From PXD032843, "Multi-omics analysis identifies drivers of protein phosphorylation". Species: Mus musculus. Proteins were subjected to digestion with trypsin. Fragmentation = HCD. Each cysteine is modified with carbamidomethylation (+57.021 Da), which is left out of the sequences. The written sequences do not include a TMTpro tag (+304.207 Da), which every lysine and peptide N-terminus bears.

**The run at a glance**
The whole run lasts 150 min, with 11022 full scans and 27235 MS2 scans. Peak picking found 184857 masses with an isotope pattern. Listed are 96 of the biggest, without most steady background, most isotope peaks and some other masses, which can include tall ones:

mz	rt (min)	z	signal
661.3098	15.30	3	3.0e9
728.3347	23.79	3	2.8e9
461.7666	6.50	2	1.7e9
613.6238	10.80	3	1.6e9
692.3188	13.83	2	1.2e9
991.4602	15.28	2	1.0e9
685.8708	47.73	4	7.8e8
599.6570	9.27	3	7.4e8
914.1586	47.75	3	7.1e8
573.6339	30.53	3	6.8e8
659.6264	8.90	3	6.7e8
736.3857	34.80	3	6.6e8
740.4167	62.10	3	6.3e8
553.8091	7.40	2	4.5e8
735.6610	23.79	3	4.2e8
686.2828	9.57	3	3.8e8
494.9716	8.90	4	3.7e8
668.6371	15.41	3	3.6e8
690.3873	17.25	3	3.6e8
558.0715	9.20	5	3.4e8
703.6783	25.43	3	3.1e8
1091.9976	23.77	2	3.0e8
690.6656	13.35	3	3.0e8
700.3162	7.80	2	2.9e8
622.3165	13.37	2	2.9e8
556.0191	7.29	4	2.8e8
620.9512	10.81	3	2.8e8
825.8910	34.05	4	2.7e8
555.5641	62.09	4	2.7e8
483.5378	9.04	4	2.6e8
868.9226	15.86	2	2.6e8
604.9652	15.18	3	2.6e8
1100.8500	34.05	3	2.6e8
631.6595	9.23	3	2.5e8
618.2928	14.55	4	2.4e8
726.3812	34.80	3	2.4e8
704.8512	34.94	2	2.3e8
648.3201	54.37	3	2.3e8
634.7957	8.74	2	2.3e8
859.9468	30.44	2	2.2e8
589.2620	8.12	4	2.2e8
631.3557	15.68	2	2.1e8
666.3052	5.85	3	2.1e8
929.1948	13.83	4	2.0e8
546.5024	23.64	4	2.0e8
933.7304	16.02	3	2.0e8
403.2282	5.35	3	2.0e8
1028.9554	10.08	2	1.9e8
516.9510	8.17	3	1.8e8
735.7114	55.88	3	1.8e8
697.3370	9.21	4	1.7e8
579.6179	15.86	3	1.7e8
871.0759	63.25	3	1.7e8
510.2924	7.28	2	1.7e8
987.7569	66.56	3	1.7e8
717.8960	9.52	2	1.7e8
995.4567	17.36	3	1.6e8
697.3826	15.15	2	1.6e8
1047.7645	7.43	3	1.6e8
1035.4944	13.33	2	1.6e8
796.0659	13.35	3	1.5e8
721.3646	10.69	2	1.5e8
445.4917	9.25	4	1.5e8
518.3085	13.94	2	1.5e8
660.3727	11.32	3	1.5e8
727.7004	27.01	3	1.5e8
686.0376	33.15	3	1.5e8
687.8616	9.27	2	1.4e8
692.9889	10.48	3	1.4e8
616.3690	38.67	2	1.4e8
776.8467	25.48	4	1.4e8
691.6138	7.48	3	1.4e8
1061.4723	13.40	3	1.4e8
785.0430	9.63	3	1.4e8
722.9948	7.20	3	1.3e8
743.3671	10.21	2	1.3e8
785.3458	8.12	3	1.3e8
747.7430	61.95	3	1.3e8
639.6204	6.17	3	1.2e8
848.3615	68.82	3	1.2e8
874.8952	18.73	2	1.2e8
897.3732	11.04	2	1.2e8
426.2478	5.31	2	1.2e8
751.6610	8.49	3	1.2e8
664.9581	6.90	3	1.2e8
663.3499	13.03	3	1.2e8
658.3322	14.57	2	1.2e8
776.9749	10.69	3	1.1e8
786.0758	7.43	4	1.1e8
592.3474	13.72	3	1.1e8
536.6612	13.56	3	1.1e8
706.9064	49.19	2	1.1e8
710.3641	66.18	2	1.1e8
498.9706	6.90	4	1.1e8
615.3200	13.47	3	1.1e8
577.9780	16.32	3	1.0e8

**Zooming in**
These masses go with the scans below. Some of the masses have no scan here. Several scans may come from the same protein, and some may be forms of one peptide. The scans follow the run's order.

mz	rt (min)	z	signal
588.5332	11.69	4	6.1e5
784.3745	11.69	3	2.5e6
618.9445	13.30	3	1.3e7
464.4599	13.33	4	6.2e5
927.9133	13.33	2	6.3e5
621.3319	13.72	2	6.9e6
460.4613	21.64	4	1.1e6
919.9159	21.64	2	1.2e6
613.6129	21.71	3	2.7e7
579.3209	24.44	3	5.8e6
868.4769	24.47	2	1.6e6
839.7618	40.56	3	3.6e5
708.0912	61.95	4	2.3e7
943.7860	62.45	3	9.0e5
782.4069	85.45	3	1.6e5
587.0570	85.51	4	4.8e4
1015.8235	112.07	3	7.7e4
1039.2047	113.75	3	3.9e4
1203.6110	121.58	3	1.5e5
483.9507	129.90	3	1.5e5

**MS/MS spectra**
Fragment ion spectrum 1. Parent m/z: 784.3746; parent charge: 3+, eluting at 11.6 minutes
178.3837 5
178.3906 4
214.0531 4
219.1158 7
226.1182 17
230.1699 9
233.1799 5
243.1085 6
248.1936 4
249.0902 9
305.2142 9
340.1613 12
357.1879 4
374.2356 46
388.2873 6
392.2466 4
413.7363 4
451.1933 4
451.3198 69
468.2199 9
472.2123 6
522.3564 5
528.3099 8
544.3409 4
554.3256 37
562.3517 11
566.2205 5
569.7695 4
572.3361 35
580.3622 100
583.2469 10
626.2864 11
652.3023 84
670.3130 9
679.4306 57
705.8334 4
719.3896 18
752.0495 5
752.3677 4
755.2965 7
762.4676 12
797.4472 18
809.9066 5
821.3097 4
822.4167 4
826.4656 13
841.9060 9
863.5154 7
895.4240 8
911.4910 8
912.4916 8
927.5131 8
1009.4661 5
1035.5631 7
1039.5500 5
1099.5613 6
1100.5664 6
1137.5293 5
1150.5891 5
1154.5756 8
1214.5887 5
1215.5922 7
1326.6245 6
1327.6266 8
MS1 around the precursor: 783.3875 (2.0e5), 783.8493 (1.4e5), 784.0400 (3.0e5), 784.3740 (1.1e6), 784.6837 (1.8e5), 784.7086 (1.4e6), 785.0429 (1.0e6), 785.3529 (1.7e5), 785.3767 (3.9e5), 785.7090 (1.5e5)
Peak identities: 451.3198 y1; 580.3622 y2; 679.4306 y3; 826.4656 y4; 413.7363 y4++; 927.5131 y5; 1099.5613 y7; 1214.5887 y8; 472.2123 b1; 670.3130 b3; 895.4240 b5; 1009.4661 b6; 1137.5293 b7; 562.3517 y2-H2O; 762.4676 y4-CH4SO; 863.5154 y5-CH4SO; 1035.5631 y7-CH4SO; 1150.5891 y8-CH4SO; 572.3361 b3-H3PO4; 652.3023 b3-H2O; 797.4472 b5-H3PO4; 911.4910 b6-H3PO4; 1039.5500 b7-H3PO4; 1154.5756 b8-H3PO4; 1326.6245 b10-H3PO4; 226.1182 int(PQ); 243.1085 int(QN); 249.0902 int(TM[Oxidation]); 340.1613 int(PQN); 468.2199 int(PQNQ); 583.2469 int(PQNQD); 305.2142 intact tag; 912.4916 b6-H3PO4 13C; 1100.5664 y7 13C; 1215.5922 y8 13C; 1327.6266 b10-H3PO4 13C
Top hit: S[Phospho]PTPQNQDGDTM[Oxidation]VEK
Match confidence: 95%
Protein: Protein Aster-B (Gramd1b, Q80TI0)

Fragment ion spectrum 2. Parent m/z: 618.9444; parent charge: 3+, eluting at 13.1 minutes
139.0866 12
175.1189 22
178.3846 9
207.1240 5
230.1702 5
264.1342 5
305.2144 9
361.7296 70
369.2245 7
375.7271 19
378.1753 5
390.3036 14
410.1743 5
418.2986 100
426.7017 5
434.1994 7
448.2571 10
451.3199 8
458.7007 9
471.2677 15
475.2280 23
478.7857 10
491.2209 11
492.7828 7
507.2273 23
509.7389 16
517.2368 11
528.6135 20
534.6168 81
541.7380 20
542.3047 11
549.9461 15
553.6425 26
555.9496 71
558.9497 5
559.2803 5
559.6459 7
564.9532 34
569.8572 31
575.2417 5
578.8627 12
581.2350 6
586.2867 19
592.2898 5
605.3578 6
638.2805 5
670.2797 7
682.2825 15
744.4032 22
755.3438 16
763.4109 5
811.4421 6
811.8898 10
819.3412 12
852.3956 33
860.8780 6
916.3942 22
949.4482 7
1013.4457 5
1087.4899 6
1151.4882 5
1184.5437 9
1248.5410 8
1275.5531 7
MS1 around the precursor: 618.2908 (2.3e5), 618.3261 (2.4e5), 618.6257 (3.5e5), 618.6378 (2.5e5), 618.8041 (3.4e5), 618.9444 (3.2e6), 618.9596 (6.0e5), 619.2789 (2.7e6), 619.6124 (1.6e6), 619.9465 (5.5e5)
Peak identities: 175.1189 y1; 434.1994 y4; 581.2350 y5; 682.2825 y6; 819.3412 y7; 410.1743 y7++; 916.3942 y8; 458.7007 y8++; 1013.4457 y9; 507.2273 y9++; 418.2986 b1; 517.2368 y5-CH4SO; 755.3438 y7-CH4SO; 378.1753 y7-CH4SO++; 852.3956 y8-CH4SO; 426.7017 y8-CH4SO++; 949.4482 y9-CH4SO; 475.2280 y9-CH4SO++; 541.7380 y10-H3PO4++; 670.2797 y12-H3PO4++; 744.4032 b4-H3PO4; 390.3036 a1; 586.2867 precursor-H3PO4+++; 305.2144 intact tag
Top hit: IPCS[Phospho]PPHTM[Oxidation]GSDR
Match confidence: 99%
Protein: 3',5'-cyclic-AMP phosphodiesterase 4C (Pde4c, Q3UEI1)

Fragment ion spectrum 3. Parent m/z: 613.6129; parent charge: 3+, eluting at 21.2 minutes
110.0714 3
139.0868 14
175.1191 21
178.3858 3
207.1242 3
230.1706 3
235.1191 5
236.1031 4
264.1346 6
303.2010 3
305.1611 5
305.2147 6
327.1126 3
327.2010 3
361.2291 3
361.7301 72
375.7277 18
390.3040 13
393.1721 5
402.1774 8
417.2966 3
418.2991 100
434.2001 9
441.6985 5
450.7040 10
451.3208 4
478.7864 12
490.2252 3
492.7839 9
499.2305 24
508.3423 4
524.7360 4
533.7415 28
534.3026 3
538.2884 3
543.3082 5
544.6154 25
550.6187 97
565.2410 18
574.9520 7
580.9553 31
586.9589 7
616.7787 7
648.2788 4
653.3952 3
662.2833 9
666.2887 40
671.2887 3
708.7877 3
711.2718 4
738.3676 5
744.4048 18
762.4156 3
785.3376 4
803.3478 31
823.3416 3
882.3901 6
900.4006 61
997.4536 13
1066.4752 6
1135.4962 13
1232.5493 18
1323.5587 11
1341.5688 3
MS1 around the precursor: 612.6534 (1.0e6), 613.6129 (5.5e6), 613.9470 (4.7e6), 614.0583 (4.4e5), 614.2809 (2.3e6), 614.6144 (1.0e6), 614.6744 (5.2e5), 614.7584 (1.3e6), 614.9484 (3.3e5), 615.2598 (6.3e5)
Against scan 2, the neutral mass is about 15.99 Da lighter. The peaks in common include scan 2's b1, y1 and y4. Shifted by that mass, divided by the ion's charge: scan 2's y5 to 565.2410, y6 to 666.2887, y7 to 803.3478, y7++ to 402.1774, y8 to 900.4006.
Peak identities: 175.1191 y1; 434.2001 y4; 565.2410 y5; 666.2887 y6; 803.3478 y7; 402.1774 y7++; 900.4006 y8; 450.7040 y8++; 997.4536 y9; 499.2305 y9++; 711.2718 y12++; 418.2991 b1; 648.2788 y6-H2O; 785.3376 y7-H2O; 393.1721 y7-H2O++; 882.3901 y8-H2O; 441.6985 y8-H2O++; 490.2252 y9-H2O++; 1066.4752 y10-H3PO4; 533.7415 y10-H3PO4++; 1323.5587 y12-H3PO4; 662.2833 y12-H3PO4++; 744.4048 b4-H3PO4; 538.2884 b7-H3PO4++; 390.3040 a1; 580.9553 precursor-H3PO4+++; 207.1242 int(PH-CO); 235.1191 int(PH); 110.0714 immonium H; 305.2147 intact tag
Top hit: IPCS[Phospho]PPHTMGSDR
Match confidence: 99%
Protein: 3',5'-cyclic-AMP phosphodiesterase 4C (Pde4c, Q3UEI1)

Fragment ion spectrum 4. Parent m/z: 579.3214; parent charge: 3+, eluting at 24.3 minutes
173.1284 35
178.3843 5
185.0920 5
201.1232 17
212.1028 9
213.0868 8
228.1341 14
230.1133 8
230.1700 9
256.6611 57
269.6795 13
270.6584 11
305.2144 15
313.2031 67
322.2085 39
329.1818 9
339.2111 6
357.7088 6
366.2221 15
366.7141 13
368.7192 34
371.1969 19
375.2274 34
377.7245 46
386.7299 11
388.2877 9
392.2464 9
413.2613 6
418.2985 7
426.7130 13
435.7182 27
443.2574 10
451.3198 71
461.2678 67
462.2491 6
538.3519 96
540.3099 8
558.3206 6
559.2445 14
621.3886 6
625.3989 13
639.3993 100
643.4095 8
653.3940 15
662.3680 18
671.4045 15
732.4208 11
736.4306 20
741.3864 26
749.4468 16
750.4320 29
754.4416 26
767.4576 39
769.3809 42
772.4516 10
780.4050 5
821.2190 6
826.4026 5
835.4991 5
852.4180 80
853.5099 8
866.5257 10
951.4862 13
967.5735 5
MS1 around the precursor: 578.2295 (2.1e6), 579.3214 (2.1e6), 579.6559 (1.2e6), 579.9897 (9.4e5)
Peak identities: 451.3198 y1; 538.3519 y2; 269.6795 y2++; 639.3993 y3; 767.4576 y4; 866.5257 y5; 967.5735 y6; 392.2464 b1; 559.2445 b2; 769.3809 b4; 621.3886 y3-H2O; 749.4468 y4-H2O; 750.4320 y4-NH3; 375.2274 y4-H2O++; 461.2678 b2-H3PO4; 558.3206 b3-H3PO4; 671.4045 b4-H3PO4; 772.4516 b5-H3PO4; 852.4180 b5-H2O; 951.4862 b6-H2O; 741.3864 a4; 173.1284 int(TV-CO); 201.1232 int(TV); 212.1028 int(QT-H2O); 228.1341 int(VQ); 230.1133 int(QT); 329.1818 int(TVQ); 305.2144 intact tag
Top hit: SS[Phospho]PITVQTSK
Match confidence: 98%
Protein: Integrator complex subunit 12 (Ints12, Q9D168)

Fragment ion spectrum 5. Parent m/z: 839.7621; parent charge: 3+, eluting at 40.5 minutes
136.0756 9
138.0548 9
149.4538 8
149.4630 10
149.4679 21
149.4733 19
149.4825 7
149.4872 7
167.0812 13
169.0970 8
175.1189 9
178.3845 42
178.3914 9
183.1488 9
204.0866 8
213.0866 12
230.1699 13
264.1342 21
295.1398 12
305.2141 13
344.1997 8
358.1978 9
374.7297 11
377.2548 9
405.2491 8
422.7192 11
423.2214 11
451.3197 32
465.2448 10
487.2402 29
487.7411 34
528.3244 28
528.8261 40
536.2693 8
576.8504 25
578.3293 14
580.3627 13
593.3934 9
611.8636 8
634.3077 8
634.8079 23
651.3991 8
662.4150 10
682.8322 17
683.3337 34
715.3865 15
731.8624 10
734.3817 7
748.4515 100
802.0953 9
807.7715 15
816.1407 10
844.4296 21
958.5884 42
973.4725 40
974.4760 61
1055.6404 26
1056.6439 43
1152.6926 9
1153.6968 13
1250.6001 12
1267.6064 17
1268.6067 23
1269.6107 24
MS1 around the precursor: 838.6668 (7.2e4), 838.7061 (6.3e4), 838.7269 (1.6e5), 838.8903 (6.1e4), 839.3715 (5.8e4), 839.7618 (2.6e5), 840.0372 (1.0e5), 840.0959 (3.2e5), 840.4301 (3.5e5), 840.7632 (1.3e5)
Peak identities: 451.3197 y1; 580.3627 y2; 651.3991 y3; 748.4515 y4; 374.7297 y4++; 958.5884 y6; 1055.6404 y7; 528.3244 y7++; 1152.6926 y8; 576.8504 y8++; 465.2448 b1; 578.3293 b2; 715.3865 b3; 358.1978 b3++; 844.4296 b4; 422.7192 b4++; 973.4725 b5; 487.2402 b5++; 1267.6064 b8-H3PO4; 634.3077 b8-H3PO4++; 682.8322 b9-H3PO4++; 169.0970 int(PA); 405.2491 int(PPPL); 305.2141 intact tag; 423.2214 b4++ 13C; 487.7411 b5++ 13C; 1153.6968 y8 13C; 1268.6067 b8-H3PO4 13C; 1269.6107 b8-H3PO4 13C2
Top hit: CLHEEPQS[Phospho]PPPLPAEK
Match confidence: 99%
Protein: SH3 domain-containing protein 19 (Sh3d19, Q91X43)

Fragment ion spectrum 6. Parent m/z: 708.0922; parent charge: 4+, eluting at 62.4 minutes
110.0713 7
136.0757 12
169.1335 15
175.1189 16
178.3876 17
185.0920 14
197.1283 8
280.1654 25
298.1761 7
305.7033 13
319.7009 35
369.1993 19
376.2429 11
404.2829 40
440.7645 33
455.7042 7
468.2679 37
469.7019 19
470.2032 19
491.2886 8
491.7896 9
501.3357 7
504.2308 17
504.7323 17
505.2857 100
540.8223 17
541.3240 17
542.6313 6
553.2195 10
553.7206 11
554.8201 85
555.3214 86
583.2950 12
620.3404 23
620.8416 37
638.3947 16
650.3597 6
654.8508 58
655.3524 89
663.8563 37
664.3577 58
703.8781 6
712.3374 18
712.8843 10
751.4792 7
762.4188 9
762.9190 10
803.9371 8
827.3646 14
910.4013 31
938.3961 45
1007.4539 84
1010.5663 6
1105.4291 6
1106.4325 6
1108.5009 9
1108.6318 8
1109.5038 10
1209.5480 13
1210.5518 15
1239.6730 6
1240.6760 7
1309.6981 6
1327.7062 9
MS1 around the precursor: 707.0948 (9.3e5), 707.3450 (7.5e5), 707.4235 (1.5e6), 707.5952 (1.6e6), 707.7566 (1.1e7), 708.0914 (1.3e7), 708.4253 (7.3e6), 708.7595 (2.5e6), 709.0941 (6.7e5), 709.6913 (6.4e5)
Peak identities: 175.1189 y1; 369.1993 y3; 468.2679 y4; 583.2950 y5; 712.3374 y6; 827.3646 y7; 1105.4291 y9; 553.2195 y9++; 404.2829 b1; 501.3357 b2; 638.3947 b3; 319.7009 b3++; 751.4792 b4; 376.2429 b4++; 440.7645 b5++; 505.2857 b6++; 1108.6318 b7; 554.8201 b7++; 1239.6730 b8; 620.3404 b8++; 663.8563 b9++; 910.4013 y8-H3PO4; 455.7042 y8-H3PO4++; 1007.4539 y9-H3PO4; 504.2308 y9-H3PO4++; 1108.5009 y10-H3PO4; 1209.5480 y11-H3PO4; 654.8508 b9-H2O++; 169.1335 int(PV-CO); 185.0920 int(SP); 197.1283 int(PV); 280.1654 int(PVT-H2O); 298.1761 int(PVT); 110.0713 immonium H; 504.7323 y9-H3PO4++ 13C; 553.7206 y9++ 13C; 555.3214 b7++ 13C; 655.3524 b9-H2O++ 13C; 664.3577 b9++ 13C; 1106.4325 y9 13C; 1109.5038 y10-H3PO4 13C; 1210.5518 y11-H3PO4 13C; 1240.6760 b8 13C
Top hit: VPHLEEVMSPVTTPT[Phospho]DEDVGHR
Match confidence: 99%
Protein: Protein Aster-B (Gramd1b, Q80TI0)

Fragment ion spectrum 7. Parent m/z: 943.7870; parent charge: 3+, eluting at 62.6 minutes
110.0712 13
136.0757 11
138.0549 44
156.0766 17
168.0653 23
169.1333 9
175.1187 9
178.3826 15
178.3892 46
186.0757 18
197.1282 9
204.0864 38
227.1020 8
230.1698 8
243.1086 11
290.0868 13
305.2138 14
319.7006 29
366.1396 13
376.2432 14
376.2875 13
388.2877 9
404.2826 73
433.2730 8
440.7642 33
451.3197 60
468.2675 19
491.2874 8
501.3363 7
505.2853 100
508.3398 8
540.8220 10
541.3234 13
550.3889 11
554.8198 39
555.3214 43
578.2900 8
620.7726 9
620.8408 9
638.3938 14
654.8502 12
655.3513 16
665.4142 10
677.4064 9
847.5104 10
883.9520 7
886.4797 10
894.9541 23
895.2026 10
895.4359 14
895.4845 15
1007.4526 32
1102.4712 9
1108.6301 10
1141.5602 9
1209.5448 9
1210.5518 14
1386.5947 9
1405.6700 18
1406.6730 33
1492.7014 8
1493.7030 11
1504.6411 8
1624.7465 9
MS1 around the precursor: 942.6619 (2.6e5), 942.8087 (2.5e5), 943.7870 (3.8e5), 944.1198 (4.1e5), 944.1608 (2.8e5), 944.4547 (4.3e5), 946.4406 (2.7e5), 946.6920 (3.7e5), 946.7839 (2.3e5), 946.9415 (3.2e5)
The same neutral mass as scan 6, at another charge and at about the same time. The peaks in common include that scan's b3++, b4++, b5++, b6++, b7, b7++, y1 and y4.
Peak identities: 175.1187 y1; 468.2675 y4; 404.2826 b1; 501.3363 b2; 638.3938 b3; 319.7006 b3++; 376.2432 b4++; 440.7642 b5++; 505.2853 b6++; 1108.6301 b7; 554.8198 b7++; 1007.4526 y9-H3PO4; 1209.5448 y11-H3PO4; 1405.6700 y13-H3PO4; 1492.7014 y14-H3PO4; 654.8502 b9-H2O++; 376.2875 a1; 110.0712 immonium H; 305.2138 intact tag; 555.3214 b7++ 13C; 655.3513 b9-H2O++ 13C; 1210.5518 y11-H3PO4 13C; 1493.7030 y14-H3PO4 13C
Top hit: VPHLEEVMSPVTTPT[Phospho]DEDVGHR
Match confidence: 65%
Close rivals: VPHLEEVMSPVTT[Phospho]PTDEDVGHR, 15%; VPHLEEVMS[Phospho]PVTTPTDEDVGHR, 10%
Same sequence; the site is what is uncertain.
Protein: Protein Aster-B (Gramd1b, Q80TI0)

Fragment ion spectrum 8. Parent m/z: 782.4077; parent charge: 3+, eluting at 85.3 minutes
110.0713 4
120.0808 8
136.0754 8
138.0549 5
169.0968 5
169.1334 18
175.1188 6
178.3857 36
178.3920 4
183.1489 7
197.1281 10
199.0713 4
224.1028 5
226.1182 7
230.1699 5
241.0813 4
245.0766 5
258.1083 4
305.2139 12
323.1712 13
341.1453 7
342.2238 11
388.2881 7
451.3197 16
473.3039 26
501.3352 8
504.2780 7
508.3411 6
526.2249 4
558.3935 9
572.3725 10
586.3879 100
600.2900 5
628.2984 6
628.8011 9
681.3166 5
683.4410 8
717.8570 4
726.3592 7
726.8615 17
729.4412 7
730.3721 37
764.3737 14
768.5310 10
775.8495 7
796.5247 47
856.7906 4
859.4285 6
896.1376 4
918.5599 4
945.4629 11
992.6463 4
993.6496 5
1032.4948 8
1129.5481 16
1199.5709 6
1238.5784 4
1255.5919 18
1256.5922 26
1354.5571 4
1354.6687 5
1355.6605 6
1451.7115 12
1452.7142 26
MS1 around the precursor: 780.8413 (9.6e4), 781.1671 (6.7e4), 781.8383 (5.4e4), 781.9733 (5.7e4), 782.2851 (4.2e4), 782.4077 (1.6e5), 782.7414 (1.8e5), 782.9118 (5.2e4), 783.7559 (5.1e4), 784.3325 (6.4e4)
Peak identities: 175.1188 y1; 504.2780 y4; 730.3721 y6; 945.4629 y8; 1032.4948 y9; 1129.5481 y10; 473.3039 b2; 586.3879 b3; 683.4410 b4; 796.5247 b5; 992.6463 b7; 1255.5919 y12-H3PO4; 628.2984 y12-H3PO4++; 1354.6687 y13-H3PO4; 1451.7115 y14-H3PO4; 726.3592 y14-H3PO4++; 558.3935 a3; 768.5310 a5; 169.1334 int(PV-CO); 197.1281 int(PV); 226.1182 int(QP); 305.2139 intact tag; 628.8011 y12-H3PO4++ 13C; 1256.5922 y12-H3PO4 13C; 1355.6605 y13-H3PO4 13C
Top hit: PALPLPVGS[Phospho]PSSQPESLER
Match confidence: 99%
Protein: 2-(3-amino-3-carboxypropyl)histidine synthase subunit 2 (Dph2, Q9CR25)

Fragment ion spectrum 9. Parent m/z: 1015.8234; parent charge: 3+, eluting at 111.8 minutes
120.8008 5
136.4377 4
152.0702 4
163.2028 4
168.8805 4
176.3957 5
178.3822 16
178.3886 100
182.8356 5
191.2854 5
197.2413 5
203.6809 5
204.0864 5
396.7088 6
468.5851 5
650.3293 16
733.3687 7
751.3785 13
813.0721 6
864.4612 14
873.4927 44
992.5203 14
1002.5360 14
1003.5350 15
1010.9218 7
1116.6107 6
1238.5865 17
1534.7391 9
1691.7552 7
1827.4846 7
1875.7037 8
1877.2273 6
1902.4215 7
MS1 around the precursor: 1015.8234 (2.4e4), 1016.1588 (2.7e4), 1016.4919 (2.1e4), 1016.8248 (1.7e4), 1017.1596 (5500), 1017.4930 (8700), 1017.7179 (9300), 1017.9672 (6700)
Peak identities: 873.4927 y7; 1002.5360 y8; 650.3293 b3; 751.3785 b4; 864.4612 b5; 992.5203 b6; 1238.5865 b8; 733.3687 b4-H2O; 1534.7391 b11-H3PO4; 1003.5350 y8 13C
Top hit: TEDTLQMDVQS[Phospho]PSNLEPFQNVLR
Match confidence: 70%
Close rivals: TEDTLQMDVQSPS[Phospho]NLEPFQNVLR, 20%
Same sequence; the site is what is uncertain.
Protein: Nesprin-2 (Syne2, Q6ZWQ0)

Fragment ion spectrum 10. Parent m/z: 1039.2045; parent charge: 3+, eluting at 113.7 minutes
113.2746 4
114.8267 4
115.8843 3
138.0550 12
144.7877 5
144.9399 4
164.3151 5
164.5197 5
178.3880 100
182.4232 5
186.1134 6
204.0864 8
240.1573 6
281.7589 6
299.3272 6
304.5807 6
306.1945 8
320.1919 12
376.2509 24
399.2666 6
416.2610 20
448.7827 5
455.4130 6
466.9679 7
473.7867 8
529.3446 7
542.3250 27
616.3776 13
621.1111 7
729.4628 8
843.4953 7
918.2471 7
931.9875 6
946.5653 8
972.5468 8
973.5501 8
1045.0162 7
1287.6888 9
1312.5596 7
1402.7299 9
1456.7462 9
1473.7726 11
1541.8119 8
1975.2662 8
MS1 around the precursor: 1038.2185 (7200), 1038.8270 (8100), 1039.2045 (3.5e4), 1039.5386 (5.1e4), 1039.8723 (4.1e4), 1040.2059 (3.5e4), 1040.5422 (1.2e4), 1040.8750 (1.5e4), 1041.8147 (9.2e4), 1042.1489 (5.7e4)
Peak identities: 416.2610 y3; 529.3446 y4; 616.3776 y5; 729.4628 y6; 972.5468 y8; 1287.6888 y11; 376.2509 b1; 542.3250 b3-H3PO4; 946.5653 b7-H3PO4; 973.5501 y8 13C
Top hit: APS[Phospho]PPPLLTEQQANDTVENLSIQLR
Match confidence: 90%
Protein: Disks large homolog 5 (Dlg5, E9Q9R9)

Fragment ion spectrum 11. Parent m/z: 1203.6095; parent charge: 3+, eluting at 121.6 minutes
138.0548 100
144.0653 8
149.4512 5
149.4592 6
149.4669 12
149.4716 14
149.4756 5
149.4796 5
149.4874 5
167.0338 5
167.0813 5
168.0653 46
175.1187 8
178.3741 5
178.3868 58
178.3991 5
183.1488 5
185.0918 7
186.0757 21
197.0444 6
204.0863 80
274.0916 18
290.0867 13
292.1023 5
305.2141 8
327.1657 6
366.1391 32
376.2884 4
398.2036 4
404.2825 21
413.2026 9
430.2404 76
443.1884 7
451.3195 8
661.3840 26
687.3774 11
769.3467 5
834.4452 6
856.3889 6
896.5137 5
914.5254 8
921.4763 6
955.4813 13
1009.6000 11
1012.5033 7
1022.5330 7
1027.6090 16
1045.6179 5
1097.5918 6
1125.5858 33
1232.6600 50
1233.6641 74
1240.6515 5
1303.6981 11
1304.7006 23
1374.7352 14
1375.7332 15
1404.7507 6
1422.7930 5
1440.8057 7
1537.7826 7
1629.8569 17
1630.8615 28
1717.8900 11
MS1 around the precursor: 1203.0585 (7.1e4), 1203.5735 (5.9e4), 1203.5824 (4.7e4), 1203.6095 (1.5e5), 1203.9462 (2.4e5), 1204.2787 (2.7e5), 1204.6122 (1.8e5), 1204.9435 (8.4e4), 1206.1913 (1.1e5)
Peak identities: 175.1187 y1; 430.2404 y4; 687.3774 y7; 834.4452 y8; 921.4763 y9; 1022.5330 y10; 1232.6600 y12; 1303.6981 y13; 1374.7352 y14; 1629.8569 y17; 404.2825 b1; 955.4813 b6; 1012.5033 b7; 1125.5858 b8; 1537.7826 b12; 661.3840 b4-H3PO4; 914.5254 b7-H3PO4; 1027.6090 b8-H3PO4; 1404.7507 b11-H2O; 376.2884 a1; 1097.5918 a8; 167.0813 int(PS-H2O); 185.0918 int(PS); 327.1657 int(PSAA); 398.2036 int(PSAAA); 413.2026 int(PSID); 443.1884 int(PSGNS); 305.2141 intact tag; 1233.6641 y12 13C; 1375.7332 y14 13C; 1630.8615 y17 13C
Top hit: VSTS[Phospho]PVGLPSIDPSGNSPSAAAPLTSFSGIPGTR
Match confidence: 85%
Close rivals: VS[Phospho]TSPVGLPSIDPSGNSPSAAAPLTSFSGIPGTR, 10%; VST[Phospho]SPVGLPSIDPSGNSPSAAAPLTSFSGIPGTR, 5%
Same sequence; the site is what is uncertain.
Protein: Ankyrin repeat and KH domain containing 1 (Ankhd1, E9PUR0)

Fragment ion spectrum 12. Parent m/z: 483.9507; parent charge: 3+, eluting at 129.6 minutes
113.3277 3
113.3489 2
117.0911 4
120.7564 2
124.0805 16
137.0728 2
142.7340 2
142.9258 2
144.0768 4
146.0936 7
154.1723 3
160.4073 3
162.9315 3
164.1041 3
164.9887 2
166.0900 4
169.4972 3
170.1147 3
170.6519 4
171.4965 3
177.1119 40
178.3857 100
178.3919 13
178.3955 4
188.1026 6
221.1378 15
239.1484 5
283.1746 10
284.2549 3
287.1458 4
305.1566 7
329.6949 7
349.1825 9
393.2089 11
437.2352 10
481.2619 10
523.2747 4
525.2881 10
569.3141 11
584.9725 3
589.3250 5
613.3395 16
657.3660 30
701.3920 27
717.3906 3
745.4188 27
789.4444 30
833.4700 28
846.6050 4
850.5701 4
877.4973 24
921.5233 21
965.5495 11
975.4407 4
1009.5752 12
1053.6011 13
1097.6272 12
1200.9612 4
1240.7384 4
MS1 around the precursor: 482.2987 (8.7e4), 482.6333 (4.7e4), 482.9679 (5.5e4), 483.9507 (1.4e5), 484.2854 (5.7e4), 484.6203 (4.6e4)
Peak identities: -
Top hit: unidentified

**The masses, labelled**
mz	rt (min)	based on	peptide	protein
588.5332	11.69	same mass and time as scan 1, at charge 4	S[Phospho]PTPQNQDGDTM[Oxidation]VEK	Gramd1b
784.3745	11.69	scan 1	S[Phospho]PTPQNQDGDTM[Oxidation]VEK	Gramd1b
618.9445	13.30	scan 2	IPCS[Phospho]PPHTM[Oxidation]GSDR	Pde4c
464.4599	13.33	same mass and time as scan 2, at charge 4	IPCS[Phospho]PPHTM[Oxidation]GSDR	Pde4c
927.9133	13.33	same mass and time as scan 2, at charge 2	IPCS[Phospho]PPHTM[Oxidation]GSDR	Pde4c
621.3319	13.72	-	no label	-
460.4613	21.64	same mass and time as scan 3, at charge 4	IPCS[Phospho]PPHTMGSDR	Pde4c
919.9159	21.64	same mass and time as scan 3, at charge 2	IPCS[Phospho]PPHTMGSDR	Pde4c
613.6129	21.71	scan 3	IPCS[Phospho]PPHTMGSDR	Pde4c
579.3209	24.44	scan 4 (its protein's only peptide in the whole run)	SS[Phospho]PITVQTSK	Ints12 (rests on one peptide)
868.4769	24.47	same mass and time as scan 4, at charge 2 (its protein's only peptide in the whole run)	SS[Phospho]PITVQTSK	Ints12 (rests on one peptide)
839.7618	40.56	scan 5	CLHEEPQS[Phospho]PPPLPAEK	Sh3d19
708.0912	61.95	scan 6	VPHLEEVMSPVTTPT[Phospho]DEDVGHR	Gramd1b
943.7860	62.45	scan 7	VPHLEEVMSPVTTPT[Phospho]DEDVGHR (site uncertain)	Gramd1b
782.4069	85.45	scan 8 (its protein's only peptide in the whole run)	PALPLPVGS[Phospho]PSSQPESLER	Dph2 (rests on one peptide)
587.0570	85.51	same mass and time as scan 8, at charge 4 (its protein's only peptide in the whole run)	PALPLPVGS[Phospho]PSSQPESLER	Dph2 (rests on one peptide)
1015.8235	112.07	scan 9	TEDTLQMDVQS[Phospho]PSNLEPFQNVLR (site uncertain)	Syne2
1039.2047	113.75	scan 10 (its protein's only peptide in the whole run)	APS[Phospho]PPPLLTEQQANDTVENLSIQLR	Dlg5 (rests on one peptide)
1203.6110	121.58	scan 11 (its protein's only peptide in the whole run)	VSTS[Phospho]PVGLPSIDPSGNSPSAAAPLTSFSGIPGTR (site uncertain)	Ankhd1 (rests on one peptide)
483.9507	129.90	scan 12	no label	-

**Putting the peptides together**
- Scans 1, 6 and 7: 2 peptides of Protein Aster-B (Gramd1b, Q80TI0). These scans cover residues 30-44 and 573-594 of its 738 residues.